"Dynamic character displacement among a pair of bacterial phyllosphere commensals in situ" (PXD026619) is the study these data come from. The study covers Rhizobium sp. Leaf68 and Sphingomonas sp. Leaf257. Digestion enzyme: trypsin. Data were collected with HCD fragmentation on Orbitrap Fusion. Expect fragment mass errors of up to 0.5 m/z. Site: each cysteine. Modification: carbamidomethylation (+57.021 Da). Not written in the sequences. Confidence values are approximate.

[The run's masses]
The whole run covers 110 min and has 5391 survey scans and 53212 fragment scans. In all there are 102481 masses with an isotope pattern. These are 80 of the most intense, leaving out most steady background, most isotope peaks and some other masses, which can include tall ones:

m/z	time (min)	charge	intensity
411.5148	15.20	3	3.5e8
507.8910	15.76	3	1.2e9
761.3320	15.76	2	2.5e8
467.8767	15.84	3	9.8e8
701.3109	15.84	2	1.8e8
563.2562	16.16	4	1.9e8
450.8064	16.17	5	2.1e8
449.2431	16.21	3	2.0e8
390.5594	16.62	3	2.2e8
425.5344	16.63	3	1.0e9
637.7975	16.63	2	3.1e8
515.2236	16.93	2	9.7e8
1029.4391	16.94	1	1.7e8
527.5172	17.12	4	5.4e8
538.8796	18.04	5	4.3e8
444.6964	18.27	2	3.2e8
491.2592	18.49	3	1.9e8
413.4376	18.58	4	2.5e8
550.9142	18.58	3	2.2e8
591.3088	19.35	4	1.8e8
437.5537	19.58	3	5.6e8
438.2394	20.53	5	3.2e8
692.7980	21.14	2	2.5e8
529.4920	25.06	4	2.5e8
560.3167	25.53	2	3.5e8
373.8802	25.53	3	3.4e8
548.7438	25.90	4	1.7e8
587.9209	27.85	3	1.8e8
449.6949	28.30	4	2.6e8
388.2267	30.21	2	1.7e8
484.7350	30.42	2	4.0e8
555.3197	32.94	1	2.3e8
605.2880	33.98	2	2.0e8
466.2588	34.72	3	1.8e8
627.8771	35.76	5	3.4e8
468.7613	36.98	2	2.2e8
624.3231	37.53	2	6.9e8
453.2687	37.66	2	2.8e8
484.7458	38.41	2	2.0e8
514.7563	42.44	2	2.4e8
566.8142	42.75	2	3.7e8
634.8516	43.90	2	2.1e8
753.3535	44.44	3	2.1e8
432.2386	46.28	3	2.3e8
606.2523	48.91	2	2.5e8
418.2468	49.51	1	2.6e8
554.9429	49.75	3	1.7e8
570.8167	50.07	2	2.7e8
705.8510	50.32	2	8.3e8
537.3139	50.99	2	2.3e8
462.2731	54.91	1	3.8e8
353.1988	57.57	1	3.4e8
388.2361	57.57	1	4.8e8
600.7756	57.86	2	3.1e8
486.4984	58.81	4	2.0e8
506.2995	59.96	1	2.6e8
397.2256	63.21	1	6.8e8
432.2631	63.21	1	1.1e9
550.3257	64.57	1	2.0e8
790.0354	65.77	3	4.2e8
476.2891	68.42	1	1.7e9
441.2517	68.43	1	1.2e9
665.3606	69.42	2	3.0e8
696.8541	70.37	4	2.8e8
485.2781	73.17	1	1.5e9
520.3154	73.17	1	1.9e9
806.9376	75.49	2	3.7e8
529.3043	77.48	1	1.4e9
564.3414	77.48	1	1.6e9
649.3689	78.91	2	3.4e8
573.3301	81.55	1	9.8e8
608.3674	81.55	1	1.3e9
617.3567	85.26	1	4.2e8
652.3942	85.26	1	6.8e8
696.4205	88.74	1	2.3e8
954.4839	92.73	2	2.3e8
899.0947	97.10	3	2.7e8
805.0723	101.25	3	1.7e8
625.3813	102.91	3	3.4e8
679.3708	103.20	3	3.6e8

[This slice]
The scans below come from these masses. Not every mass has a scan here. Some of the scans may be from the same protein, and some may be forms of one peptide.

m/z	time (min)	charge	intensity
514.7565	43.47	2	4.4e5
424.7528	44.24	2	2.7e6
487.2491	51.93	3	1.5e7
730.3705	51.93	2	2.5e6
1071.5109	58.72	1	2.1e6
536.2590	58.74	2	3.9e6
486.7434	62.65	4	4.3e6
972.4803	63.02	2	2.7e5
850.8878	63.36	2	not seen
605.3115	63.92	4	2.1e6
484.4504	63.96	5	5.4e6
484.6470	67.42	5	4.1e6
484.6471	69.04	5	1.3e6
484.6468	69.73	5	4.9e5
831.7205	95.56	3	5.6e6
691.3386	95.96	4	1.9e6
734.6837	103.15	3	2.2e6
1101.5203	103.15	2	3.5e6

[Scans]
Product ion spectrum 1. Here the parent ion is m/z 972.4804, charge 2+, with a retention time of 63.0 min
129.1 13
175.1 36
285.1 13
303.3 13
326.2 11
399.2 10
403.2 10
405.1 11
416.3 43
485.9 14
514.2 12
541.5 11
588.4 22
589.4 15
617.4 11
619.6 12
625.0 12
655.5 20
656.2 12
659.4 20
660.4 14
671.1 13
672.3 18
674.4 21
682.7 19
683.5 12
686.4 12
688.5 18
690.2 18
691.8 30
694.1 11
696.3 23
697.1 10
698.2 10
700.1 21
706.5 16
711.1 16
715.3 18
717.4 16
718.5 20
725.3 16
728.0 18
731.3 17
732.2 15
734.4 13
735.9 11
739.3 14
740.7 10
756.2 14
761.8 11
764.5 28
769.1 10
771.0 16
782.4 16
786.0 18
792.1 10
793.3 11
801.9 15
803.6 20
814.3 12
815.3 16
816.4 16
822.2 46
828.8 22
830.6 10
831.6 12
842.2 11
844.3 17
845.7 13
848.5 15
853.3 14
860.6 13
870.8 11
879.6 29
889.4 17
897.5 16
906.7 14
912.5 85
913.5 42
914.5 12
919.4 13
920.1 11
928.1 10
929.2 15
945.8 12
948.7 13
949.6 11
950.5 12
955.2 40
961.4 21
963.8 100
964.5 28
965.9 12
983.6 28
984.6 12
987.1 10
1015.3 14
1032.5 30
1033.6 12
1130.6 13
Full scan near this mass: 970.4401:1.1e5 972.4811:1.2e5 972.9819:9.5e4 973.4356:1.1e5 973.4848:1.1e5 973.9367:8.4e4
Proposed peptide: WN[+0.9840]NFHNFAPGVAGDLKR
Confidence: 40%
Alternative assignments: WNN[+0.9840]FHNFAPGVAGDLKR [40%]; WNNFHN[+0.9840]FAPGVAGDLKR [15%]
Positional isomers that this scan does not fully resolve.
Identified fragments (first sequence): y(1) +R 175.1; y(2) +K 303.3; y(3) +L 416.3; y(5) +GD 588.4; y(6) +A 659.4; y(9) +PGV 912.5; y(10) +A 983.6; y(11) +F 1130.6; y(13)++ +HN 691.8; y(15)++ +NF 822.2; y(16)++ +N[+0.9840] 879.6; b(6) 814.3; b(7) +F 961.4; b(8) +A 1032.5; b(2)-NH3 285.1; a(5) 672.3; parent-H2O++ 963.8; y(9) iso1 913.5; y(10) iso1 984.6; b(8) iso1 1033.6

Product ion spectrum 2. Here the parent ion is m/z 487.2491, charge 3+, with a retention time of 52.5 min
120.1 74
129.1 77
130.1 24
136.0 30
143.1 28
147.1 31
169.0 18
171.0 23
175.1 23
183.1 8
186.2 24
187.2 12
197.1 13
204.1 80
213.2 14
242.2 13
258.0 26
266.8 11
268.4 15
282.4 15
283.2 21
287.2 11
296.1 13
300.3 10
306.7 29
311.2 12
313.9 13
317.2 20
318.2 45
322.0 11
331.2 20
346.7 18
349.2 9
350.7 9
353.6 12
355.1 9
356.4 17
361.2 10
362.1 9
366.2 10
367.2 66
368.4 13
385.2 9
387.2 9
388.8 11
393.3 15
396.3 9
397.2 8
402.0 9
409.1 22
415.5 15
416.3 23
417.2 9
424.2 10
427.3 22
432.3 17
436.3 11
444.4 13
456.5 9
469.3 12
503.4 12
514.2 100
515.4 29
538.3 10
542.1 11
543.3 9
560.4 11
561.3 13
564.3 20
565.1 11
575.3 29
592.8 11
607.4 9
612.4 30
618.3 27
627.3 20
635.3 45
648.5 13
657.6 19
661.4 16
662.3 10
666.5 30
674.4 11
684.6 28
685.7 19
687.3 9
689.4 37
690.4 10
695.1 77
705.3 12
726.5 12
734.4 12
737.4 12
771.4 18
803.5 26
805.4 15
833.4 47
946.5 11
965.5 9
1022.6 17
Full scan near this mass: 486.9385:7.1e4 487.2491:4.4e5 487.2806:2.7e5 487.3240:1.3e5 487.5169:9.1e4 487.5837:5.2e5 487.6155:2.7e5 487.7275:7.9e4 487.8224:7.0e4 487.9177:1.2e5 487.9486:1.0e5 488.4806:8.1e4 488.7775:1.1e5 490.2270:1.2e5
Proposed peptide: AGFRAGESGLFYGK
Confidence: 99%
Alternative assignments: none close
Identified fragments: y(1) +K 147.1; y(2) +G 204.1; y(3) +Y 367.2; y(4) +F 514.2; y(5) +L 627.3; y(7) +SG 771.4; y(11)++ 592.8; y(12)++ +F 666.5; y(13)++ +G 695.1; b(2) +AG 129.1; b(4) +FR 432.3; b(5) +A 503.4; b(6) +G 560.4; b(7) +E 689.4; b(8)++ +S 388.8; b(9) +G 833.4; b(10) +L 946.5; y(2)-H2O 186.2; y(3)-H2O 349.2; b(13)++ or y(12)-H2O++ 657.6; immonium F 120.1; immonium Y 136.0; y(3) iso1 368.4; y(4) iso1 515.4; b(7) iso1 690.4

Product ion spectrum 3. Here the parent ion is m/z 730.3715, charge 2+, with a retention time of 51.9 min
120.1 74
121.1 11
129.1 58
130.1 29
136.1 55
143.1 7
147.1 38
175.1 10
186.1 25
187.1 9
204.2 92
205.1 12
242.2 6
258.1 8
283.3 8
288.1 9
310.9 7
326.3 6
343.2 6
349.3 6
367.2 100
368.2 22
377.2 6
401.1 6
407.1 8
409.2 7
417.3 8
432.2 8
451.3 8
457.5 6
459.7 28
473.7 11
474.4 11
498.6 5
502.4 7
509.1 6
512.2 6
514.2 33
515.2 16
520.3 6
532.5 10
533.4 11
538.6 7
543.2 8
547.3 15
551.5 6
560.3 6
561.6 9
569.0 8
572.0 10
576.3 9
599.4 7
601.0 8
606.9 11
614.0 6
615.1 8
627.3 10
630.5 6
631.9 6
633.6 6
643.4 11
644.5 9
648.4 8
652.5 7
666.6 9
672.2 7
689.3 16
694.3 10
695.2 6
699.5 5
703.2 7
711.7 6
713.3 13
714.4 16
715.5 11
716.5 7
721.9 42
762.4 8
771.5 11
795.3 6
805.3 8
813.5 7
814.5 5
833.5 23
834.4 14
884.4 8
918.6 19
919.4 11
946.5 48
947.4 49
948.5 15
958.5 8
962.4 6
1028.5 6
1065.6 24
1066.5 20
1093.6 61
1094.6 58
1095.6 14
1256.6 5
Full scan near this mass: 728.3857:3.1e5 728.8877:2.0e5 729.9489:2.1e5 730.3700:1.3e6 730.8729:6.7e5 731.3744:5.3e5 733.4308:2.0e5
Same neutral mass as scan 2, in a different charge state. The peaks in common include scan 2's b(10), y(1), y(2), y(3), y(4), y(5), y(7) and y(12)++.
Proposed peptide: AGFRAGESGLFYGK
Confidence: 99%
Alternative assignments: none close
Identified fragments: y(1) +K 147.1; y(2) +G 204.2; y(3) +Y 367.2; y(4) +F 514.2; y(5) +L 627.3; y(7) +SG 771.5; y(10) +AGE 1028.5; y(12)++ +FR 666.6; b(2) +AG 129.1; b(4) +FR 432.2; b(6) +AG 560.3; b(7) +E 689.3; b(9) +SG 833.5; b(10) +L 946.5; b(10)++ 473.7; b(11) +F 1093.6; b(11)++ 547.3; b(12) +Y 1256.6; y(2)-H2O 186.1; y(3)-H2O 349.3; b(3)-H2O 258.1; b(6)-NH3 543.2; b(7)-NH3 672.2; immonium F 120.1; immonium Y 136.1; y(3) iso1 368.2; b(9) iso1 834.4

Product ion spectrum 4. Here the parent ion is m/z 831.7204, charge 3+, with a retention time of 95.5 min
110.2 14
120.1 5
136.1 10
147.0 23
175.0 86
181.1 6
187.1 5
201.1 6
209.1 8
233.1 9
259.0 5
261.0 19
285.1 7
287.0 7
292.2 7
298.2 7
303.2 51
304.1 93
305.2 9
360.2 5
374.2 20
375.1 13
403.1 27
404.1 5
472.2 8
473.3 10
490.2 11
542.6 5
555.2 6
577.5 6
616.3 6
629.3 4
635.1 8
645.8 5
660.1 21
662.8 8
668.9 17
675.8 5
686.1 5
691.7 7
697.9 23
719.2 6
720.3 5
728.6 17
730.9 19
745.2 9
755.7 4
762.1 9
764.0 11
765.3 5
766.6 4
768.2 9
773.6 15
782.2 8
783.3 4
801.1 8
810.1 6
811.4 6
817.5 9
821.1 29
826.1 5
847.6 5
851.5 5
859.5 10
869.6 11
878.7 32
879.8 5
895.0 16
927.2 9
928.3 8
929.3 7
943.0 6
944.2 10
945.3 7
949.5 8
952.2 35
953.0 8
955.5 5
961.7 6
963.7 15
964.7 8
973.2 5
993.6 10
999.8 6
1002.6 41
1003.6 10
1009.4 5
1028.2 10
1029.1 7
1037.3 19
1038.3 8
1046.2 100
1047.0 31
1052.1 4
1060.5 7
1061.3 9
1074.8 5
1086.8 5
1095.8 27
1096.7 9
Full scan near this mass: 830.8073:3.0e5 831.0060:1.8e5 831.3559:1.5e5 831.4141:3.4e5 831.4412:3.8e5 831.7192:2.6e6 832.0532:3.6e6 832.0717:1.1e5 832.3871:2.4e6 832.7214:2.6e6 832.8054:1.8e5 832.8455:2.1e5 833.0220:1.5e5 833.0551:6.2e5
Proposed peptide: [+43.0058]-MEVSTFDNAHSFRPMAGVVAHF
Confidence: 90%
Alternative assignments: none close
Identified fragments: y(2) +HF 303.2; y(3) +A 374.2; y(4) +V 473.3; y(6) +GV 629.3; y(11)++ 616.3; y(12)++ +S 660.1; y(13)++ +H 728.6; y(14)++ +A 764.0; y(15)++ +N 821.1; y(16)++ +D 878.7; y(17)++ +F 952.2; y(18)++ +T 1002.6; y(19)++ +S 1046.2; y(19)+++ 697.9; b(1) +[+43.0058]-M 175.0; b(2) +E 304.1; b(3) +V 403.1; b(4) +S 490.2; b(19)++ 1060.5; y(2)-H2O 285.1; y(18)-H2O++ 993.6; b(4)-H2O 472.2; a(1) 147.0; y(20)+++ or b(20)+++ 730.9; y(20)++ or b(20)++ 1095.8; immonium H 110.2; immonium F 120.1; b(3) iso1 404.1

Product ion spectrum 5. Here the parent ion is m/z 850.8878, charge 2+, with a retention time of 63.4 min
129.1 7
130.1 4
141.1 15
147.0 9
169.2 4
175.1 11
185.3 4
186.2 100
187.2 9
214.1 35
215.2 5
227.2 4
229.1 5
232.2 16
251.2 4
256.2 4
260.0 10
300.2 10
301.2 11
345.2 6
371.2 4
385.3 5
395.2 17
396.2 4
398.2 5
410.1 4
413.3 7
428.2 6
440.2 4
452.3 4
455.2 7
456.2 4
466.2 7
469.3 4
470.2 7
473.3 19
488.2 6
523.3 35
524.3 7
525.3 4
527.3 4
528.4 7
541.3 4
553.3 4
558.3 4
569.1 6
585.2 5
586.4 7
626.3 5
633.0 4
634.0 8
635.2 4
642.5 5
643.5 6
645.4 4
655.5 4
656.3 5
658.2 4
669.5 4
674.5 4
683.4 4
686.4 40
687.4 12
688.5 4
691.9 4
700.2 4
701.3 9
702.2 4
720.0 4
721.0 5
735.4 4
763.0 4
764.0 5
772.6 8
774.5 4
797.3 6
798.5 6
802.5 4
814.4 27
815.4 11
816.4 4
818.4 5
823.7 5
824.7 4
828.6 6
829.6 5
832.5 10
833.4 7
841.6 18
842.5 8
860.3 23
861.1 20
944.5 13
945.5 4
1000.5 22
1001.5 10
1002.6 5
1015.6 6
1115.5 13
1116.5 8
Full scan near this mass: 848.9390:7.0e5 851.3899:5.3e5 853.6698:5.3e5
Proposed peptide: [+43.0058]-GISGDIDWQYGAYGR
Confidence: 85%
Alternative assignments: none close
Identified fragments: y(1) +R 175.1; y(2) +G 232.2; y(3) +Y 395.2; y(4) +A 466.2; y(5) +G 523.3; y(6) +Y 686.4; y(7) +Q 814.4; y(8) +W 1000.5; y(9) +D 1115.5; b(2) +[+43.0058]-GI 214.1; b(3) +S 301.2; b(5) +GD 473.3; b(6) +I 586.4; b(7) +D 701.3; b(9) +WQ 1015.6; b(5)-H2O 455.2; b(7)-H2O 683.4; a(2) 186.2; y(3) iso1 396.2; y(5) iso1 524.3; y(6) iso1 687.4; b(7) iso1 702.2; y(7) iso1 815.4; y(8) iso1 1001.5; y(9) iso1 1116.5

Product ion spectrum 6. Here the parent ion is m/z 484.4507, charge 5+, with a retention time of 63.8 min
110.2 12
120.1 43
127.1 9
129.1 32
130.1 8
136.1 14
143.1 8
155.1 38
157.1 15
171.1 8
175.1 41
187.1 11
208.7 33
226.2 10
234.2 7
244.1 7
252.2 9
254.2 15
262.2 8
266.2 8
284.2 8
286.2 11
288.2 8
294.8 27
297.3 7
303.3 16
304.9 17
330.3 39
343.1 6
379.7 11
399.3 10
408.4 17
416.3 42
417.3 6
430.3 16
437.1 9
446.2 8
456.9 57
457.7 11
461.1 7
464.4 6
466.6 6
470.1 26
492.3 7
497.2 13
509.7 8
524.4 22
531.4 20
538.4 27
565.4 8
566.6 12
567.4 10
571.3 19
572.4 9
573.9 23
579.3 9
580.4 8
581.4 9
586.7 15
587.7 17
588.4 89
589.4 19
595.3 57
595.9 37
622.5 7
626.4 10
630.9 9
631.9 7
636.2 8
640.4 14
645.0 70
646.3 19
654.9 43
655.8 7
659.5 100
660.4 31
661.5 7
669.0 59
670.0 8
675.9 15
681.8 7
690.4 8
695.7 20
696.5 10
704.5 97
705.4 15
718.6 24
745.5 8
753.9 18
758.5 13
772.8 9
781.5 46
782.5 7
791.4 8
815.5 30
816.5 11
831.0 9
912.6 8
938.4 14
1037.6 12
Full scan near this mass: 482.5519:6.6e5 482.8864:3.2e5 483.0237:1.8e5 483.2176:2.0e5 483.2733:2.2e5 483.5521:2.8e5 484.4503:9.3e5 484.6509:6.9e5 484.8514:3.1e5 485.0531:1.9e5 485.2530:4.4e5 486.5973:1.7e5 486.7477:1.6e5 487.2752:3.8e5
Proposed peptide: VGYRWNNFHNFAPGVAGDLKR
Confidence: 99%
Alternative assignments: none close
Identified fragments: y(1) +R 175.1; y(2) +K 303.3; y(3) +L 416.3; y(3)++ 208.7; y(4) +D 531.4; y(4)++ 266.2; y(5) +G 588.4; y(5)++ 294.8; y(6) +A 659.5; y(6)++ 330.3; y(7) +V 758.5; y(8) +G 815.5; y(8)++ 408.4; y(9) +P 912.6; y(9)++ 456.9; y(10)++ +A 492.3; b(2) +VG 157.1; b(8) 1037.6; b(10)++ +HN 645.0; b(11)++ +F 718.6; b(12)++ +A 753.9; b(14)++ +PG 831.0; y(2)-NH3 286.2; y(3)-NH3 399.3; y(5)-NH3 571.3; a(2) 129.1; y(7)++ or b(6)-H2O++ 379.7; immonium H 110.2; immonium F 120.1; immonium Y 136.1; y(3) iso1 417.3; y(5)-NH3 iso1 572.4; y(5) iso1 589.4; y(6) iso1 660.4; y(8) iso1 816.5

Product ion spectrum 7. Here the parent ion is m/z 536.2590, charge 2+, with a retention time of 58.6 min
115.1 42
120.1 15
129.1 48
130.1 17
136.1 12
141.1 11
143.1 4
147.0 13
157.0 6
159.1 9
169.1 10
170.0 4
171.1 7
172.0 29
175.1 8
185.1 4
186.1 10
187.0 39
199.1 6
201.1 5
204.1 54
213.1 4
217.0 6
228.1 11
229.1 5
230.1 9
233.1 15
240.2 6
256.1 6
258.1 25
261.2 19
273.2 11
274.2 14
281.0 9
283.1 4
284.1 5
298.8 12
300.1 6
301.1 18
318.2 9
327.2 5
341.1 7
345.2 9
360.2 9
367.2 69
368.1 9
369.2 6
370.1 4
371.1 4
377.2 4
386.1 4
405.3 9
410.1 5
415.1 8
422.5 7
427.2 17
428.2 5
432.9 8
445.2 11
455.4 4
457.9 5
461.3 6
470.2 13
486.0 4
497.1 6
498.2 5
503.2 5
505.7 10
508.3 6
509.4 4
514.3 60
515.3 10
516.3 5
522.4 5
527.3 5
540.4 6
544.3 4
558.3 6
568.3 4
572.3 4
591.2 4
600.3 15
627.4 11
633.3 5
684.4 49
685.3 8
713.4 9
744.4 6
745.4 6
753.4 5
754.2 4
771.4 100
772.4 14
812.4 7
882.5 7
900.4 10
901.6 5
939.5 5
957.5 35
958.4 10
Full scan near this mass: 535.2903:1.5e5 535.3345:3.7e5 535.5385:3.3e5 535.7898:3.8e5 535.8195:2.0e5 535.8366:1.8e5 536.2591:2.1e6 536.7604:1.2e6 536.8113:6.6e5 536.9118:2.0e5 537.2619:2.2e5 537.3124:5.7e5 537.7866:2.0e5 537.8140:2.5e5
Compared with scan 2, this peptide measures about 388.22 Da lighter. Recurring here: that scan's y(1), y(2), y(3), y(4), y(5) and y(7). Moved by the same mass: that scan's b(5) to 115.1 (b(1) here), b(6) to 172.0 (b(2) here), b(7) to 301.1 (b(3) here), b(9) to 445.2 (b(5) here), b(10) to 558.3 (b(6) here).
Proposed peptide: [+43.0058]-AGESGLFYGK
Confidence: 85%
Alternative assignments: none close
Identified fragments: y(1) +K 147.0; y(2) +G 204.1; y(3) +Y 367.2; y(4) +F 514.3; y(5) +L 627.4; y(6) +G 684.4; y(7) +S 771.4; y(8) +E 900.4; y(9) +G 957.5; b(1) +[+43.0058]-A 115.1; b(2) +G 172.0; b(3) +E 301.1; b(5) +SG 445.2; b(6) +L 558.3; y(1)-H2O 129.1; y(2)-H2O 186.1; y(7)-H2O 753.4; y(9)-H2O 939.5; b(3)-H2O 283.1; b(5)-H2O 427.2; a(3) 273.2; a(4) 360.2; immonium F 120.1; immonium Y 136.1; y(3) iso1 368.1; b(5)-H2O iso1 428.2; y(4) iso1 515.3; y(6) iso1 685.3; y(7) iso1 772.4; y(8) iso1 901.6; y(9) iso1 958.4

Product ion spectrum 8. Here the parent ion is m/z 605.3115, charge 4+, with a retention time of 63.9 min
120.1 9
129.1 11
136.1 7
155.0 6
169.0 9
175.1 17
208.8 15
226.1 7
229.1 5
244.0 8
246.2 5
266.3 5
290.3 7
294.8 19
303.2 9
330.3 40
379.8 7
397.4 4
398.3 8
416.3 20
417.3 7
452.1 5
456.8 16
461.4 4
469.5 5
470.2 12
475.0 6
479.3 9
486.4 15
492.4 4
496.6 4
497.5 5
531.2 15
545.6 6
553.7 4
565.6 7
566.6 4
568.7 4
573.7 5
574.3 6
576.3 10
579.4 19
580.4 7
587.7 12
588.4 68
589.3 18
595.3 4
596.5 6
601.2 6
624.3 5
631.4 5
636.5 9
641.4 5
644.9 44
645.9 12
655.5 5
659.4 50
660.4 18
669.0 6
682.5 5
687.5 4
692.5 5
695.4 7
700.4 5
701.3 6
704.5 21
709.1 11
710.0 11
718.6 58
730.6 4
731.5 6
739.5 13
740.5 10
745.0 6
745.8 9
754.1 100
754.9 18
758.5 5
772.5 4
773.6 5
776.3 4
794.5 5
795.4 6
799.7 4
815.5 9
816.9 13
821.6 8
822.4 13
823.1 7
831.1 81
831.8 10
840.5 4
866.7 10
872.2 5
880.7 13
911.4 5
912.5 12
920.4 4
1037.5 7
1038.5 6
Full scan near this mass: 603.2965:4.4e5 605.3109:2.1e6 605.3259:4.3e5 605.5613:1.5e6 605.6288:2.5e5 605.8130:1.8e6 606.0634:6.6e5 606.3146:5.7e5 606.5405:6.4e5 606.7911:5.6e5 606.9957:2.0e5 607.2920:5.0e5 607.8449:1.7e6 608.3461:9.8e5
Same neutral mass as scan 6, in a different charge state and at about the same time. Shared peaks include scan 6's y(5)++, y(6), y(6)++, y(7), y(8), y(9), y(9)++ and y(10)++.
Proposed peptide: VGYRWNNFHNFAPGVAGDLKR
Confidence: 99%
Alternative assignments: none close
Identified fragments: y(1) +R 175.1; y(2) +K 303.2; y(3) +L 416.3; y(3)++ 208.8; y(4) +D 531.2; y(5) +G 588.4; y(5)++ 294.8; y(6) +A 659.4; y(6)++ 330.3; y(7) +V 758.5; y(8) +G 815.5; y(9) +P 912.5; y(9)++ 456.8; y(10)++ +A 492.4; b(6) 776.3; b(8) +NF 1037.5; b(10)++ +HN 644.9; b(11)++ +F 718.6; b(11)+++ 479.3; b(12)++ +A 754.1; b(14)++ +PG 831.1; b(15)++ +V 880.7; y(3)-H2O 398.3; y(6)-H2O 641.4; a(2) 129.1; b(9)++ or b(15)+++ 587.7; immonium F 120.1; immonium Y 136.1; y(3) iso1 417.3; y(5) iso1 589.3; y(6) iso1 660.4; b(8) iso1 1038.5

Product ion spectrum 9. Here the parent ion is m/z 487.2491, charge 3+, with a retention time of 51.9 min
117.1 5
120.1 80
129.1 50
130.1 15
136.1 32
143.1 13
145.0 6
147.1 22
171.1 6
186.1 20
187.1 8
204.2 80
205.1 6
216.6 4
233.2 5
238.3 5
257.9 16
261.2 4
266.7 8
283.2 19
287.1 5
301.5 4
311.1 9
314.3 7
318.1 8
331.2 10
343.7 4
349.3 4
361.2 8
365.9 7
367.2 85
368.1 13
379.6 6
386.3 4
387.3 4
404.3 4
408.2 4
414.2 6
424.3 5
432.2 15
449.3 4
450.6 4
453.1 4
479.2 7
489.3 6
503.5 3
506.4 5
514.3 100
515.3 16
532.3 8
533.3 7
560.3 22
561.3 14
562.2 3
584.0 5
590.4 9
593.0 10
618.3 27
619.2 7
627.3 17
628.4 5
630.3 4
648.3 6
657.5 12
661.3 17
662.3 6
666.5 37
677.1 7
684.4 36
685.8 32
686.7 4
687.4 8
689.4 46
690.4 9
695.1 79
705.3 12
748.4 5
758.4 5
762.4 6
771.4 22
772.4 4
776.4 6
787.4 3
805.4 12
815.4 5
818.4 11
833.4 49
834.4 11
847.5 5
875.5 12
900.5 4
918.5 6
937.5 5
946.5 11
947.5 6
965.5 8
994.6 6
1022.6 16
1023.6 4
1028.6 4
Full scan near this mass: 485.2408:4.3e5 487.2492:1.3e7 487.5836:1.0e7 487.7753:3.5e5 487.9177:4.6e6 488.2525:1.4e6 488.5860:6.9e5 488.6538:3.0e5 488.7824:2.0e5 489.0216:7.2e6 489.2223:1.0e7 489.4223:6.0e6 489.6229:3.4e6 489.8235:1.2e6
The same precursor as scan 2. Shared peaks include scan 2's y(2), y(3), y(4), y(5), y(7), y(11)++, y(12)++ and y(13)++.
Proposed peptide: AGFRAGESGLFYGK
Confidence: 99%
Alternative assignments: none close
Identified fragments: y(1) +K 147.1; y(2) +G 204.2; y(3) +Y 367.2; y(4) +F 514.3; y(4)++ 257.9; y(5) +L 627.3; y(6) +G 684.4; y(7) +S 771.4; y(7)++ 386.3; y(8) +E 900.5; y(10) +AG 1028.6; y(11)++ +R 593.0; y(12)++ +F 666.5; y(13)++ +G 695.1; b(2) +AG 129.1; b(4) +FR 432.2; b(6) +AG 560.3; b(7) +E 689.4; b(8) +S 776.4; b(9) +G 833.4; b(10) +L 946.5; y(2)-H2O 186.1; b(4)-H2O 414.2; b(8)-H2O 758.4; b(9)-H2O 815.4; b(13)++ or y(12)-H2O++ 657.5; immonium F 120.1; immonium Y 136.1; y(3) iso1 368.1; y(4) iso1 515.3; y(5) iso1 628.4; b(7) iso1 690.4; y(7) iso1 772.4; b(9) iso1 834.4; b(10) iso1 947.5

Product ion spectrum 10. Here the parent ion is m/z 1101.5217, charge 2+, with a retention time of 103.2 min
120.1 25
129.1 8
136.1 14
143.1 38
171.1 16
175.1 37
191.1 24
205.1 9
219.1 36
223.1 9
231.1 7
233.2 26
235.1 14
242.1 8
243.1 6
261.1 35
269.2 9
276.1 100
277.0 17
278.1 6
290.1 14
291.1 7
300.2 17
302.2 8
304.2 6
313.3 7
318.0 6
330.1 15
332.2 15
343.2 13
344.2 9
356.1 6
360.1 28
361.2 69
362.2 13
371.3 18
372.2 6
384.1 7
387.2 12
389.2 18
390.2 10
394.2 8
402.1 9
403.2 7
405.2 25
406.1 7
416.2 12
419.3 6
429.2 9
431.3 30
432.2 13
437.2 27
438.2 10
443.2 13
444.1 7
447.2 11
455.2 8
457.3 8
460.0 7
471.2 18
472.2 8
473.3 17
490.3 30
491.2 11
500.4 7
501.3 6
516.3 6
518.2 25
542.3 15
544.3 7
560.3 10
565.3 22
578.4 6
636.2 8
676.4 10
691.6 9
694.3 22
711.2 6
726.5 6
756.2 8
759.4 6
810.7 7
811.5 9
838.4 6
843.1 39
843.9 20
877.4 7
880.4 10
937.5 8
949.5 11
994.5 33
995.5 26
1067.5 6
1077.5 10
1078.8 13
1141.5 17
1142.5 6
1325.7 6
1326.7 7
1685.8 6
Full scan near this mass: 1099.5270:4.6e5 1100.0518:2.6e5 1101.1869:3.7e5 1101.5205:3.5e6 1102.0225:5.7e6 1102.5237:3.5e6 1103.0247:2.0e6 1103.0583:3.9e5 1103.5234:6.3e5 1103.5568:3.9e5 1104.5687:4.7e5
Proposed peptide: AFGIEPYVAIM[+15.9949]GGWEQFDR
Confidence: 99%
Alternative assignments: none close
Identified fragments: y(1) +R 175.1; y(2) +D 290.1; y(3) +F 437.2; y(4) +Q 565.3; y(5) +E 694.3; y(6) +W 880.4; y(7) +G 937.5; y(8) +G 994.5; y(9) +M[+15.9949] 1141.5; y(11) +AI 1325.7; y(14)++ +PYV 843.1; b(2) +AF 219.1; b(3) +G 276.1; b(4) +I 389.2; b(5) +E 518.2; b(8) +PYV 877.4; y(3)-H2O 419.3; b(4)-H2O 371.3; b(5)-H2O 500.4; a(2) 191.1; a(4) 361.2; a(5) 490.3; immonium F 120.1; immonium Y 136.1; y(3) iso1 438.2; y(8) iso1 995.5; y(9) iso1 1142.5

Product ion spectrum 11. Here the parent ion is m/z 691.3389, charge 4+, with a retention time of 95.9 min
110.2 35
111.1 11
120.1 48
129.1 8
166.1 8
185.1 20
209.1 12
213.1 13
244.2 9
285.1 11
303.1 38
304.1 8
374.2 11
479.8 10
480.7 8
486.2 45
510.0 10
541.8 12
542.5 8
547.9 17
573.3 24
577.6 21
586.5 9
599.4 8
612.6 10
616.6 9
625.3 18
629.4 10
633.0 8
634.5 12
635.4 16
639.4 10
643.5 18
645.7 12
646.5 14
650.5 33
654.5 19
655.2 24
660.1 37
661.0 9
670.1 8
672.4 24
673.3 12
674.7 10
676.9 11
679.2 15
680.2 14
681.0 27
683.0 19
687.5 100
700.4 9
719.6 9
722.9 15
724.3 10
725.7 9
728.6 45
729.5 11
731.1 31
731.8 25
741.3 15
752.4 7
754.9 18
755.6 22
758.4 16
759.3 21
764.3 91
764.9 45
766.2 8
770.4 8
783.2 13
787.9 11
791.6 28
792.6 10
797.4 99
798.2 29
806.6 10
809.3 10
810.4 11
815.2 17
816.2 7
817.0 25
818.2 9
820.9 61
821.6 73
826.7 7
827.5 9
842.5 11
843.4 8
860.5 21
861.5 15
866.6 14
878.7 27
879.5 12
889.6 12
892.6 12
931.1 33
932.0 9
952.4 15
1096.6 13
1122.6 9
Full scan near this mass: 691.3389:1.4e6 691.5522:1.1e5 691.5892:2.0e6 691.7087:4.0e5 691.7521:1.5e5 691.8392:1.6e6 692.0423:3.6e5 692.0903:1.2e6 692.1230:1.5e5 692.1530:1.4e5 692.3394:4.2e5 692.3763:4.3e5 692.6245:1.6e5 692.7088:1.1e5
Against scan 4, the neutral mass is about 269.19 Da heavier. Recurring here: scan 4's y(2), y(3), y(6), y(12)++, y(13)++ and y(16)++. Shifted by that mass: that scan's b(2) to 573.3 (b(4) here), b(3) to 672.4 (b(5) here), b(4) to 759.3 (b(6) here).
Proposed peptide: [+43.0058]-LRMEVSTFDNAHSFRPMAGVVAHF
Confidence: 70%
Alternative assignments: none close
Identified fragments: y(1) +F 166.1; y(2) +H 303.1; y(3) +A 374.2; y(6) +GVV 629.4; y(7) +A 700.4; y(12)++ 660.1; y(13)++ +H 728.6; y(13)+++ 486.2; y(16)++ +DNA 878.7; b(4) 573.3; b(5) +V 672.4; b(6) +S 759.3; b(7) +T 860.5; b(9) +FD 1122.6; b(12)++ +NAH 722.9; b(21)+++ 797.4; b(7)-H2O 842.5; a(1) 129.1; a(2) or y(2)-H2O 285.1; b(11)++ or b(5)-H2O 654.5; b(19)+++ or y(20)+++ 731.1; y(14)++ or b(20)+++ 764.3; y(15)++ or b(22)+++ 820.9; immonium H 110.2; immonium F 120.1; b(5) iso1 673.3

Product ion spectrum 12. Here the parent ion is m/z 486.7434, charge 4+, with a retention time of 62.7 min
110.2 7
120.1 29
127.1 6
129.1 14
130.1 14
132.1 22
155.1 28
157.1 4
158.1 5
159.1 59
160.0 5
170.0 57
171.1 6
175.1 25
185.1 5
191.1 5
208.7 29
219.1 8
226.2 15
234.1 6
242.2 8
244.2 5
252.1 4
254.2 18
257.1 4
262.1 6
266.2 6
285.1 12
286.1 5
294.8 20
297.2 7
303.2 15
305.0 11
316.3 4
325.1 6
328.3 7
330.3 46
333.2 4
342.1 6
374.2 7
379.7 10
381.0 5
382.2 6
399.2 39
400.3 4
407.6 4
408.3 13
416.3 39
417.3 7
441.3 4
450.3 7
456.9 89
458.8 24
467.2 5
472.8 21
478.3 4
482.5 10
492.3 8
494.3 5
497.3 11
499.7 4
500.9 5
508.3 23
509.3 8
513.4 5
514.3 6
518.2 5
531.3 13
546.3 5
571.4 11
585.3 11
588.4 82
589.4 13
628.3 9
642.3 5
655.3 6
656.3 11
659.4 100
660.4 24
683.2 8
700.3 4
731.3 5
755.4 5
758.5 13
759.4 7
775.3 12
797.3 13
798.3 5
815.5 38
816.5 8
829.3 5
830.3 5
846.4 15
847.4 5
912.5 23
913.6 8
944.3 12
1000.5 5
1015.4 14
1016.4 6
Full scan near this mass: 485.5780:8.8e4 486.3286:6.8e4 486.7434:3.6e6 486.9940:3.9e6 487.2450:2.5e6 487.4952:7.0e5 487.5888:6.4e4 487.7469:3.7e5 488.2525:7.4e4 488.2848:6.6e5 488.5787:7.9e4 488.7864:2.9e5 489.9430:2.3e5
Compared with scan 8, this peptide measures about 474.27 Da lighter. Recurring here: that scan's y(5)++, y(6), y(6)++, y(7), y(8), y(9), y(9)++ and y(10)++.
Proposed peptide: WN[+0.9840]NFHNFAPGVAGDLKR
Confidence: 65%
Alternative assignments: WNN[+0.9840]FHNFAPGVAGDLKR [30%]
Positional isomers that this scan does not fully resolve.
Identified fragments (first sequence): y(1) +R 175.1; y(2) +K 303.2; y(3) +L 416.3; y(4) +D 531.3; y(5) +G 588.4; y(5)++ 294.8; y(6) +A 659.4; y(6)++ 330.3; y(7) +V 758.5; y(7)++ 379.7; y(8) +G 815.5; y(8)++ 408.3; y(9) +P 912.5; y(9)++ 456.9; y(9)+++ 305.0; y(10)++ +A 492.3; b(5) 700.3; y(1)-H2O 157.1; y(1)-NH3 158.1; y(4)-H2O 513.4; y(4)-NH3 514.3; y(5)-NH3 571.4; y(6)-NH3 642.3; b(4)-NH3 546.3; b(6)-NH3 797.3; b(7)-NH3 944.3; b(8)-NH3 1015.4; y(3)++ or b(3)++ 208.7; b(2)-NH3 or y(2)-H2O 285.1; parent-H2O++++ 482.5; immonium H 110.2; immonium F 120.1; immonium W 159.1; y(3) iso1 417.3; y(5) iso1 589.4; y(6) iso1 660.4; y(7) iso1 759.4; b(6)-NH3 iso1 798.3; y(8) iso1 816.5; y(9) iso1 913.6; b(8)-NH3 iso1 1016.4

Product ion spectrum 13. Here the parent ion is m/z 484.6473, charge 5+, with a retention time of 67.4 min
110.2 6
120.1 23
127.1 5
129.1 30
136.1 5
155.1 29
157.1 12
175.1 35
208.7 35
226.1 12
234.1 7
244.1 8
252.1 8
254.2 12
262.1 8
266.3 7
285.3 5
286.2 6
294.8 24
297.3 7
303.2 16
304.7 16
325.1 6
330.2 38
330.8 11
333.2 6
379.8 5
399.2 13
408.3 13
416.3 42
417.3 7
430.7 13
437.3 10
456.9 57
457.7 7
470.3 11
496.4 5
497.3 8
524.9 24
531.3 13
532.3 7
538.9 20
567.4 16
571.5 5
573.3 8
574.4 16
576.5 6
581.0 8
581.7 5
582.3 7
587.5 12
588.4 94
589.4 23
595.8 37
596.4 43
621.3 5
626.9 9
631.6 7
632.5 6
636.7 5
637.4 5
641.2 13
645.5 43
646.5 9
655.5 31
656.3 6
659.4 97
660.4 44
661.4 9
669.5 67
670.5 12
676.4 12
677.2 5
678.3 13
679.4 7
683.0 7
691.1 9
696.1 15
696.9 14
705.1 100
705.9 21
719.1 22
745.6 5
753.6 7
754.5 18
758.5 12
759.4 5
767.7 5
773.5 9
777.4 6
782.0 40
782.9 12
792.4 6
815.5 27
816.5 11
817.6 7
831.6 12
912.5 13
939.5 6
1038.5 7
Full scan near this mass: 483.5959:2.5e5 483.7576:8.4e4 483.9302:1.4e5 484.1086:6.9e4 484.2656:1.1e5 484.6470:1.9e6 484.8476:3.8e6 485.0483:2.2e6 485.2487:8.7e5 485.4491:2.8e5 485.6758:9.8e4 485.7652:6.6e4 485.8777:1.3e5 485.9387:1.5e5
Against scan 6, this peptide measures about 0.98 Da heavier. Shared peaks include that scan's y(5)++, y(6), y(6)++, y(7), y(8), y(8)++, y(9) and y(9)++.
Proposed peptide: VGYRWN[+0.9840]NFHNFAPGVAGDLKR
Confidence: 70%
Alternative assignments: VGYRWNN[+0.9840]FHNFAPGVAGDLKR [20%]; VGYRWNNFHN[+0.9840]FAPGVAGDLKR [5%]
Positional isomers that this scan does not fully resolve.
Identified fragments (first sequence): y(1) +R 175.1; y(2) +K 303.2; y(3) +L 416.3; y(3)++ 208.7; y(4) +D 531.3; y(4)++ 266.3; y(5) +G 588.4; y(5)++ 294.8; y(6) +A 659.4; y(6)++ 330.2; y(7) +V 758.5; y(7)++ 379.8; y(8) +G 815.5; y(8)++ 408.3; y(9) +P 912.5; y(9)++ 456.9; b(2) +VG 157.1; b(6) 777.4; b(8) +NF 1038.5; b(10)++ +HN 645.5; b(11)++ +F 719.1; b(12)++ +A 754.5; b(14)++ +PG 831.6; y(2)-H2O 285.3; y(2)-NH3 286.2; a(2) 129.1; immonium H 110.2; immonium F 120.1; immonium Y 136.1; y(3) iso1 417.3; y(5) iso1 589.4; y(6) iso1 660.4; y(8) iso1 816.5

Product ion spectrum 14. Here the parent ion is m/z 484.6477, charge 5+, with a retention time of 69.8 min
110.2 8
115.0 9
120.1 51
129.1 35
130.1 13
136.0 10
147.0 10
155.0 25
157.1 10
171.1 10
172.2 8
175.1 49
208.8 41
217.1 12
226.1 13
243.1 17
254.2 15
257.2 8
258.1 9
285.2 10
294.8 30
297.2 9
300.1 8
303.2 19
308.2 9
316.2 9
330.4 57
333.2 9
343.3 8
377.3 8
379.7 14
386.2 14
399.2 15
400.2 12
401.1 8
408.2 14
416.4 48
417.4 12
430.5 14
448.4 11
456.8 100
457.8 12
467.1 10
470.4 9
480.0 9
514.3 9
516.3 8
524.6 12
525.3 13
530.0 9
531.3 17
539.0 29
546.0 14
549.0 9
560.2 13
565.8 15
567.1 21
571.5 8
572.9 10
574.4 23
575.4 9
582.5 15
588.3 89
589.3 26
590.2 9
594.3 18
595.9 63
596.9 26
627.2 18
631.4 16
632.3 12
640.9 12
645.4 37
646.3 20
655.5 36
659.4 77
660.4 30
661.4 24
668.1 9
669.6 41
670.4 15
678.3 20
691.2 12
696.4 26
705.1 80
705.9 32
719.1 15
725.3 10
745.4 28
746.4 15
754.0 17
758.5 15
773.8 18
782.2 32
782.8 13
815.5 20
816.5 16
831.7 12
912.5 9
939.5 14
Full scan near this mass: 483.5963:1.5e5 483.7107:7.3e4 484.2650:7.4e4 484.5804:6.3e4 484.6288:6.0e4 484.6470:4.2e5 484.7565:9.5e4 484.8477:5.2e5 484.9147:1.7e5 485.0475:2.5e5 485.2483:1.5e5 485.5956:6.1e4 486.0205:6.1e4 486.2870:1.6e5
Proposed peptide: VGYRWNN[+0.9840]FHNFAPGVAGDLKR
Confidence: 30%
Alternative assignments: VGYRWN[+0.9840]NFHNFAPGVAGDLKR [30%]; VGYRWNNFHN[+0.9840]FAPGVAGDLKR [20%]; VGYR[+0.9840]WNNFHNFAPGVAGDLKR [10%]
Positional isomers that this scan does not fully resolve.
Identified fragments (first sequence): y(1) +R 175.1; y(2) +K 303.2; y(3) +L 416.4; y(3)++ 208.8; y(4) +D 531.3; y(5) +G 588.3; y(5)++ 294.8; y(6) +A 659.4; y(6)++ 330.4; y(7) +V 758.5; y(8) +G 815.5; y(9) +P 912.5; y(9)++ 456.8; y(11)++ +FA 565.8; b(2) +VG 157.1; b(10)++ 645.4; b(11)++ +F 719.1; b(14)++ +APG 831.7; a(2) 129.1; immonium H 110.2; immonium F 120.1; immonium Y 136.0; y(3) iso1 417.4; y(5) iso1 589.3; y(6) iso1 660.4

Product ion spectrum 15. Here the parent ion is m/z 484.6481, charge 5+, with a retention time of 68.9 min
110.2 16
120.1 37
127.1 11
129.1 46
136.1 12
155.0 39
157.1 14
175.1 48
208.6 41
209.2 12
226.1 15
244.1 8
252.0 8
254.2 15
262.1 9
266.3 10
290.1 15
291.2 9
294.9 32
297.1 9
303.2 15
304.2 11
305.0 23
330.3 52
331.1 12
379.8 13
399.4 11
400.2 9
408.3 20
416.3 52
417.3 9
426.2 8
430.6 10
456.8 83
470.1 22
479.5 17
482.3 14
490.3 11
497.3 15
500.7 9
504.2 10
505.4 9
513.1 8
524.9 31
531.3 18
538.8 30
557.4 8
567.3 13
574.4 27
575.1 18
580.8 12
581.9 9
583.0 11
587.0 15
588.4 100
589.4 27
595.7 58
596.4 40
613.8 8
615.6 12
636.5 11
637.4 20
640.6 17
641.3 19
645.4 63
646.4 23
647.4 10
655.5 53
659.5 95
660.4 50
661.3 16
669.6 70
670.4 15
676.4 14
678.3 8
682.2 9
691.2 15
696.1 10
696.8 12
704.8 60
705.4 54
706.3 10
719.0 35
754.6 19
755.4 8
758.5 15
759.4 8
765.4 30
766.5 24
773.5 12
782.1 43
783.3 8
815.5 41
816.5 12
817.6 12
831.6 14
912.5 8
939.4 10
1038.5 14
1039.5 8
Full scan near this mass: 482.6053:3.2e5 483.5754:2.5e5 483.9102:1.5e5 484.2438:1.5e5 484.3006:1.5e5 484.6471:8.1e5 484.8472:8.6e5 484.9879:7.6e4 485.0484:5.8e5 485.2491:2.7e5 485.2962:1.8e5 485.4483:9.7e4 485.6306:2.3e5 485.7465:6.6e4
Proposed peptide: VGYRWNN[+0.9840]FHNFAPGVAGDLKR
Confidence: 50%
Alternative assignments: VGYRWN[+0.9840]NFHNFAPGVAGDLKR [30%]; VGYRWNNFHN[+0.9840]FAPGVAGDLKR [10%]
Positional isomers that this scan does not fully resolve.
Identified fragments (first sequence): y(1) +R 175.1; y(2) +K 303.2; y(3) +L 416.3; y(4) +D 531.3; y(4)++ 266.3; y(5) +G 588.4; y(5)++ 294.9; y(6) +A 659.5; y(6)++ 330.3; y(7) +V 758.5; y(8) +G 815.5; y(9) +P 912.5; y(9)++ 456.8; b(2) +VG 157.1; b(8) 1038.5; b(10)++ +HN 645.4; b(11)++ +F 719.0; b(12)++ +A 754.6; b(14)++ +PG 831.6; y(12)-H2O++ 613.8; a(2) 129.1; immonium H 110.2; immonium F 120.1; immonium Y 136.1; y(3) iso1 417.3; y(5) iso1 589.4; y(6) iso1 660.4; y(8) iso1 816.5; b(8) iso1 1039.5

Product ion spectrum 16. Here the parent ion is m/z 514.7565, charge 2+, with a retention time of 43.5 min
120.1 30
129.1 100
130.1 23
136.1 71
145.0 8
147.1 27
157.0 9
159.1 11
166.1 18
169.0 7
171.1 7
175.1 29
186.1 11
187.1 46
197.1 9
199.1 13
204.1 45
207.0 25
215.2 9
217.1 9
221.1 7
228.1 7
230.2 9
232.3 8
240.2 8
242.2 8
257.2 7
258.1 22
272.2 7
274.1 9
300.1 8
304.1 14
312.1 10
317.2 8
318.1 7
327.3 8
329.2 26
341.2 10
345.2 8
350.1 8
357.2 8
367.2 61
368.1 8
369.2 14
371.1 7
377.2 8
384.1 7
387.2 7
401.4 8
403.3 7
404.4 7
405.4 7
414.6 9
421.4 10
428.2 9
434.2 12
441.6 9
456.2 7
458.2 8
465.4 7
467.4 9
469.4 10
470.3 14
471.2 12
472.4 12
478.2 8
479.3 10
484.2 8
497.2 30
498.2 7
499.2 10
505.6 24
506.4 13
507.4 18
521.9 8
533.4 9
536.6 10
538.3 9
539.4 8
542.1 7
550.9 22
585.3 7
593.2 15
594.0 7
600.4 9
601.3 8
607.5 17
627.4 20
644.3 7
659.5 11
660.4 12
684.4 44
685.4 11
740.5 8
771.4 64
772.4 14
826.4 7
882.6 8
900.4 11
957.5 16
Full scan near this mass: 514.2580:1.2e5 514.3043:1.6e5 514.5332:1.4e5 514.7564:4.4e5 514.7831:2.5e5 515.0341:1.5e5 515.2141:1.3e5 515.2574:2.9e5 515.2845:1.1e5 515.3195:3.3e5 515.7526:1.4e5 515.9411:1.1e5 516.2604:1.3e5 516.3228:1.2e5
Against scan 7, the neutral mass is about 43.01 Da lighter. Shared peaks include that scan's y(1), y(2), y(3), y(5), y(6), y(7), y(8) and y(9). Shifted by that mass: scan 7's b(2) to 129.1, b(3) to 258.1.
Proposed peptide: AGESGLFYGK
Confidence: 99%
Alternative assignments: none close
Identified fragments: y(1) +K 147.1; y(2) +G 204.1; y(3) +Y 367.2; y(5) +LF 627.4; y(6) +G 684.4; y(7) +S 771.4; y(8) +E 900.4; y(9) +G 957.5; y(9)++ 479.3; b(2) +AG 129.1; b(3) +E 258.1; b(4) +S 345.2; y(2)-H2O 186.1; y(2)-NH3 187.1; y(3)-NH3 350.1; b(3)-H2O 240.2; b(4)-H2O 327.3; b(5)-H2O 384.1; b(7)-H2O 644.3; a(3) 230.2; a(4) 317.2; b(6)-H2O or y(4)-NH3 497.2; immonium F 120.1; immonium Y 136.1; y(3) iso1 368.1; y(6) iso1 685.4; y(7) iso1 772.4

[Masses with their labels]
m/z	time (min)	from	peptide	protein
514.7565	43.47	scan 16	AGESGLFYGK	Opacity protein (A0A147HSQ1)
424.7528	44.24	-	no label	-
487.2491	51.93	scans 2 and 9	AGFRAGESGLFYGK	Opacity protein (A0A147HSQ1)
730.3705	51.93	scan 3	AGFRAGESGLFYGK	Opacity protein (A0A147HSQ1)
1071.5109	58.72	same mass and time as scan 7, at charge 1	[+43.0058]-AGESGLFYGK	Opacity protein (A0A147HSQ1)
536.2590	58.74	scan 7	[+43.0058]-AGESGLFYGK	Opacity protein (A0A147HSQ1)
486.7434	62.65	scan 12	WN[+0.9840]NFHNFAPGVAGDLKR (site uncertain)	Opacity protein (A0A147HSQ1)
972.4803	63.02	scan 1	WN[+0.9840]NFHNFAPGVAGDLKR (site uncertain)	Opacity protein (A0A147HSQ1)
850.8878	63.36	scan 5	[+43.0058]-GISGDIDWQYGAYGR	Opacity protein (A0A147HSQ1)
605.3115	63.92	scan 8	VGYRWNNFHNFAPGVAGDLKR	Opacity protein (A0A147HSQ1)
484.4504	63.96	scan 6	VGYRWNNFHNFAPGVAGDLKR	Opacity protein (A0A147HSQ1)
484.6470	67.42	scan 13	VGYRWN[+0.9840]NFHNFAPGVAGDLKR (site uncertain)	Opacity protein (A0A147HSQ1)
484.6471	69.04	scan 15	VGYRWNN[+0.9840]FHNFAPGVAGDLKR (site uncertain)	Opacity protein (A0A147HSQ1)
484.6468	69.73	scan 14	VGYRWNN[+0.9840]FHNFAPGVAGDLKR (site uncertain)	Opacity protein (A0A147HSQ1)
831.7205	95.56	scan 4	[+43.0058]-MEVSTFDNAHSFRPMAGVVAHF	a variant or close relative of Opacity protein (A0A147HSQ1)
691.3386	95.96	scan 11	[+43.0058]-LRMEVSTFDNAHSFRPMAGVVAHF (uncertain)	a variant or close relative of Opacity protein (A0A147HSQ1), if the peptide is right
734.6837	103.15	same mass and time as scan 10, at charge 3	AFGIEPYVAIM[+15.9949]GGWEQFDR	Opacity protein (A0A147HSQ1)
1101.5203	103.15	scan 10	AFGIEPYVAIM[+15.9949]GGWEQFDR	Opacity protein (A0A147HSQ1)

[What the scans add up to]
- Scans 1, 2, 3, 4, 5, 6, 7, 8, 9, 10, 12, 13, 14, 15 and 16: 7 peptides of Opacity protein (NS319_16645, A0A147HSQ1, Sphingomonas sanguinis) or of its close relatives. Scan 11 may belong here too.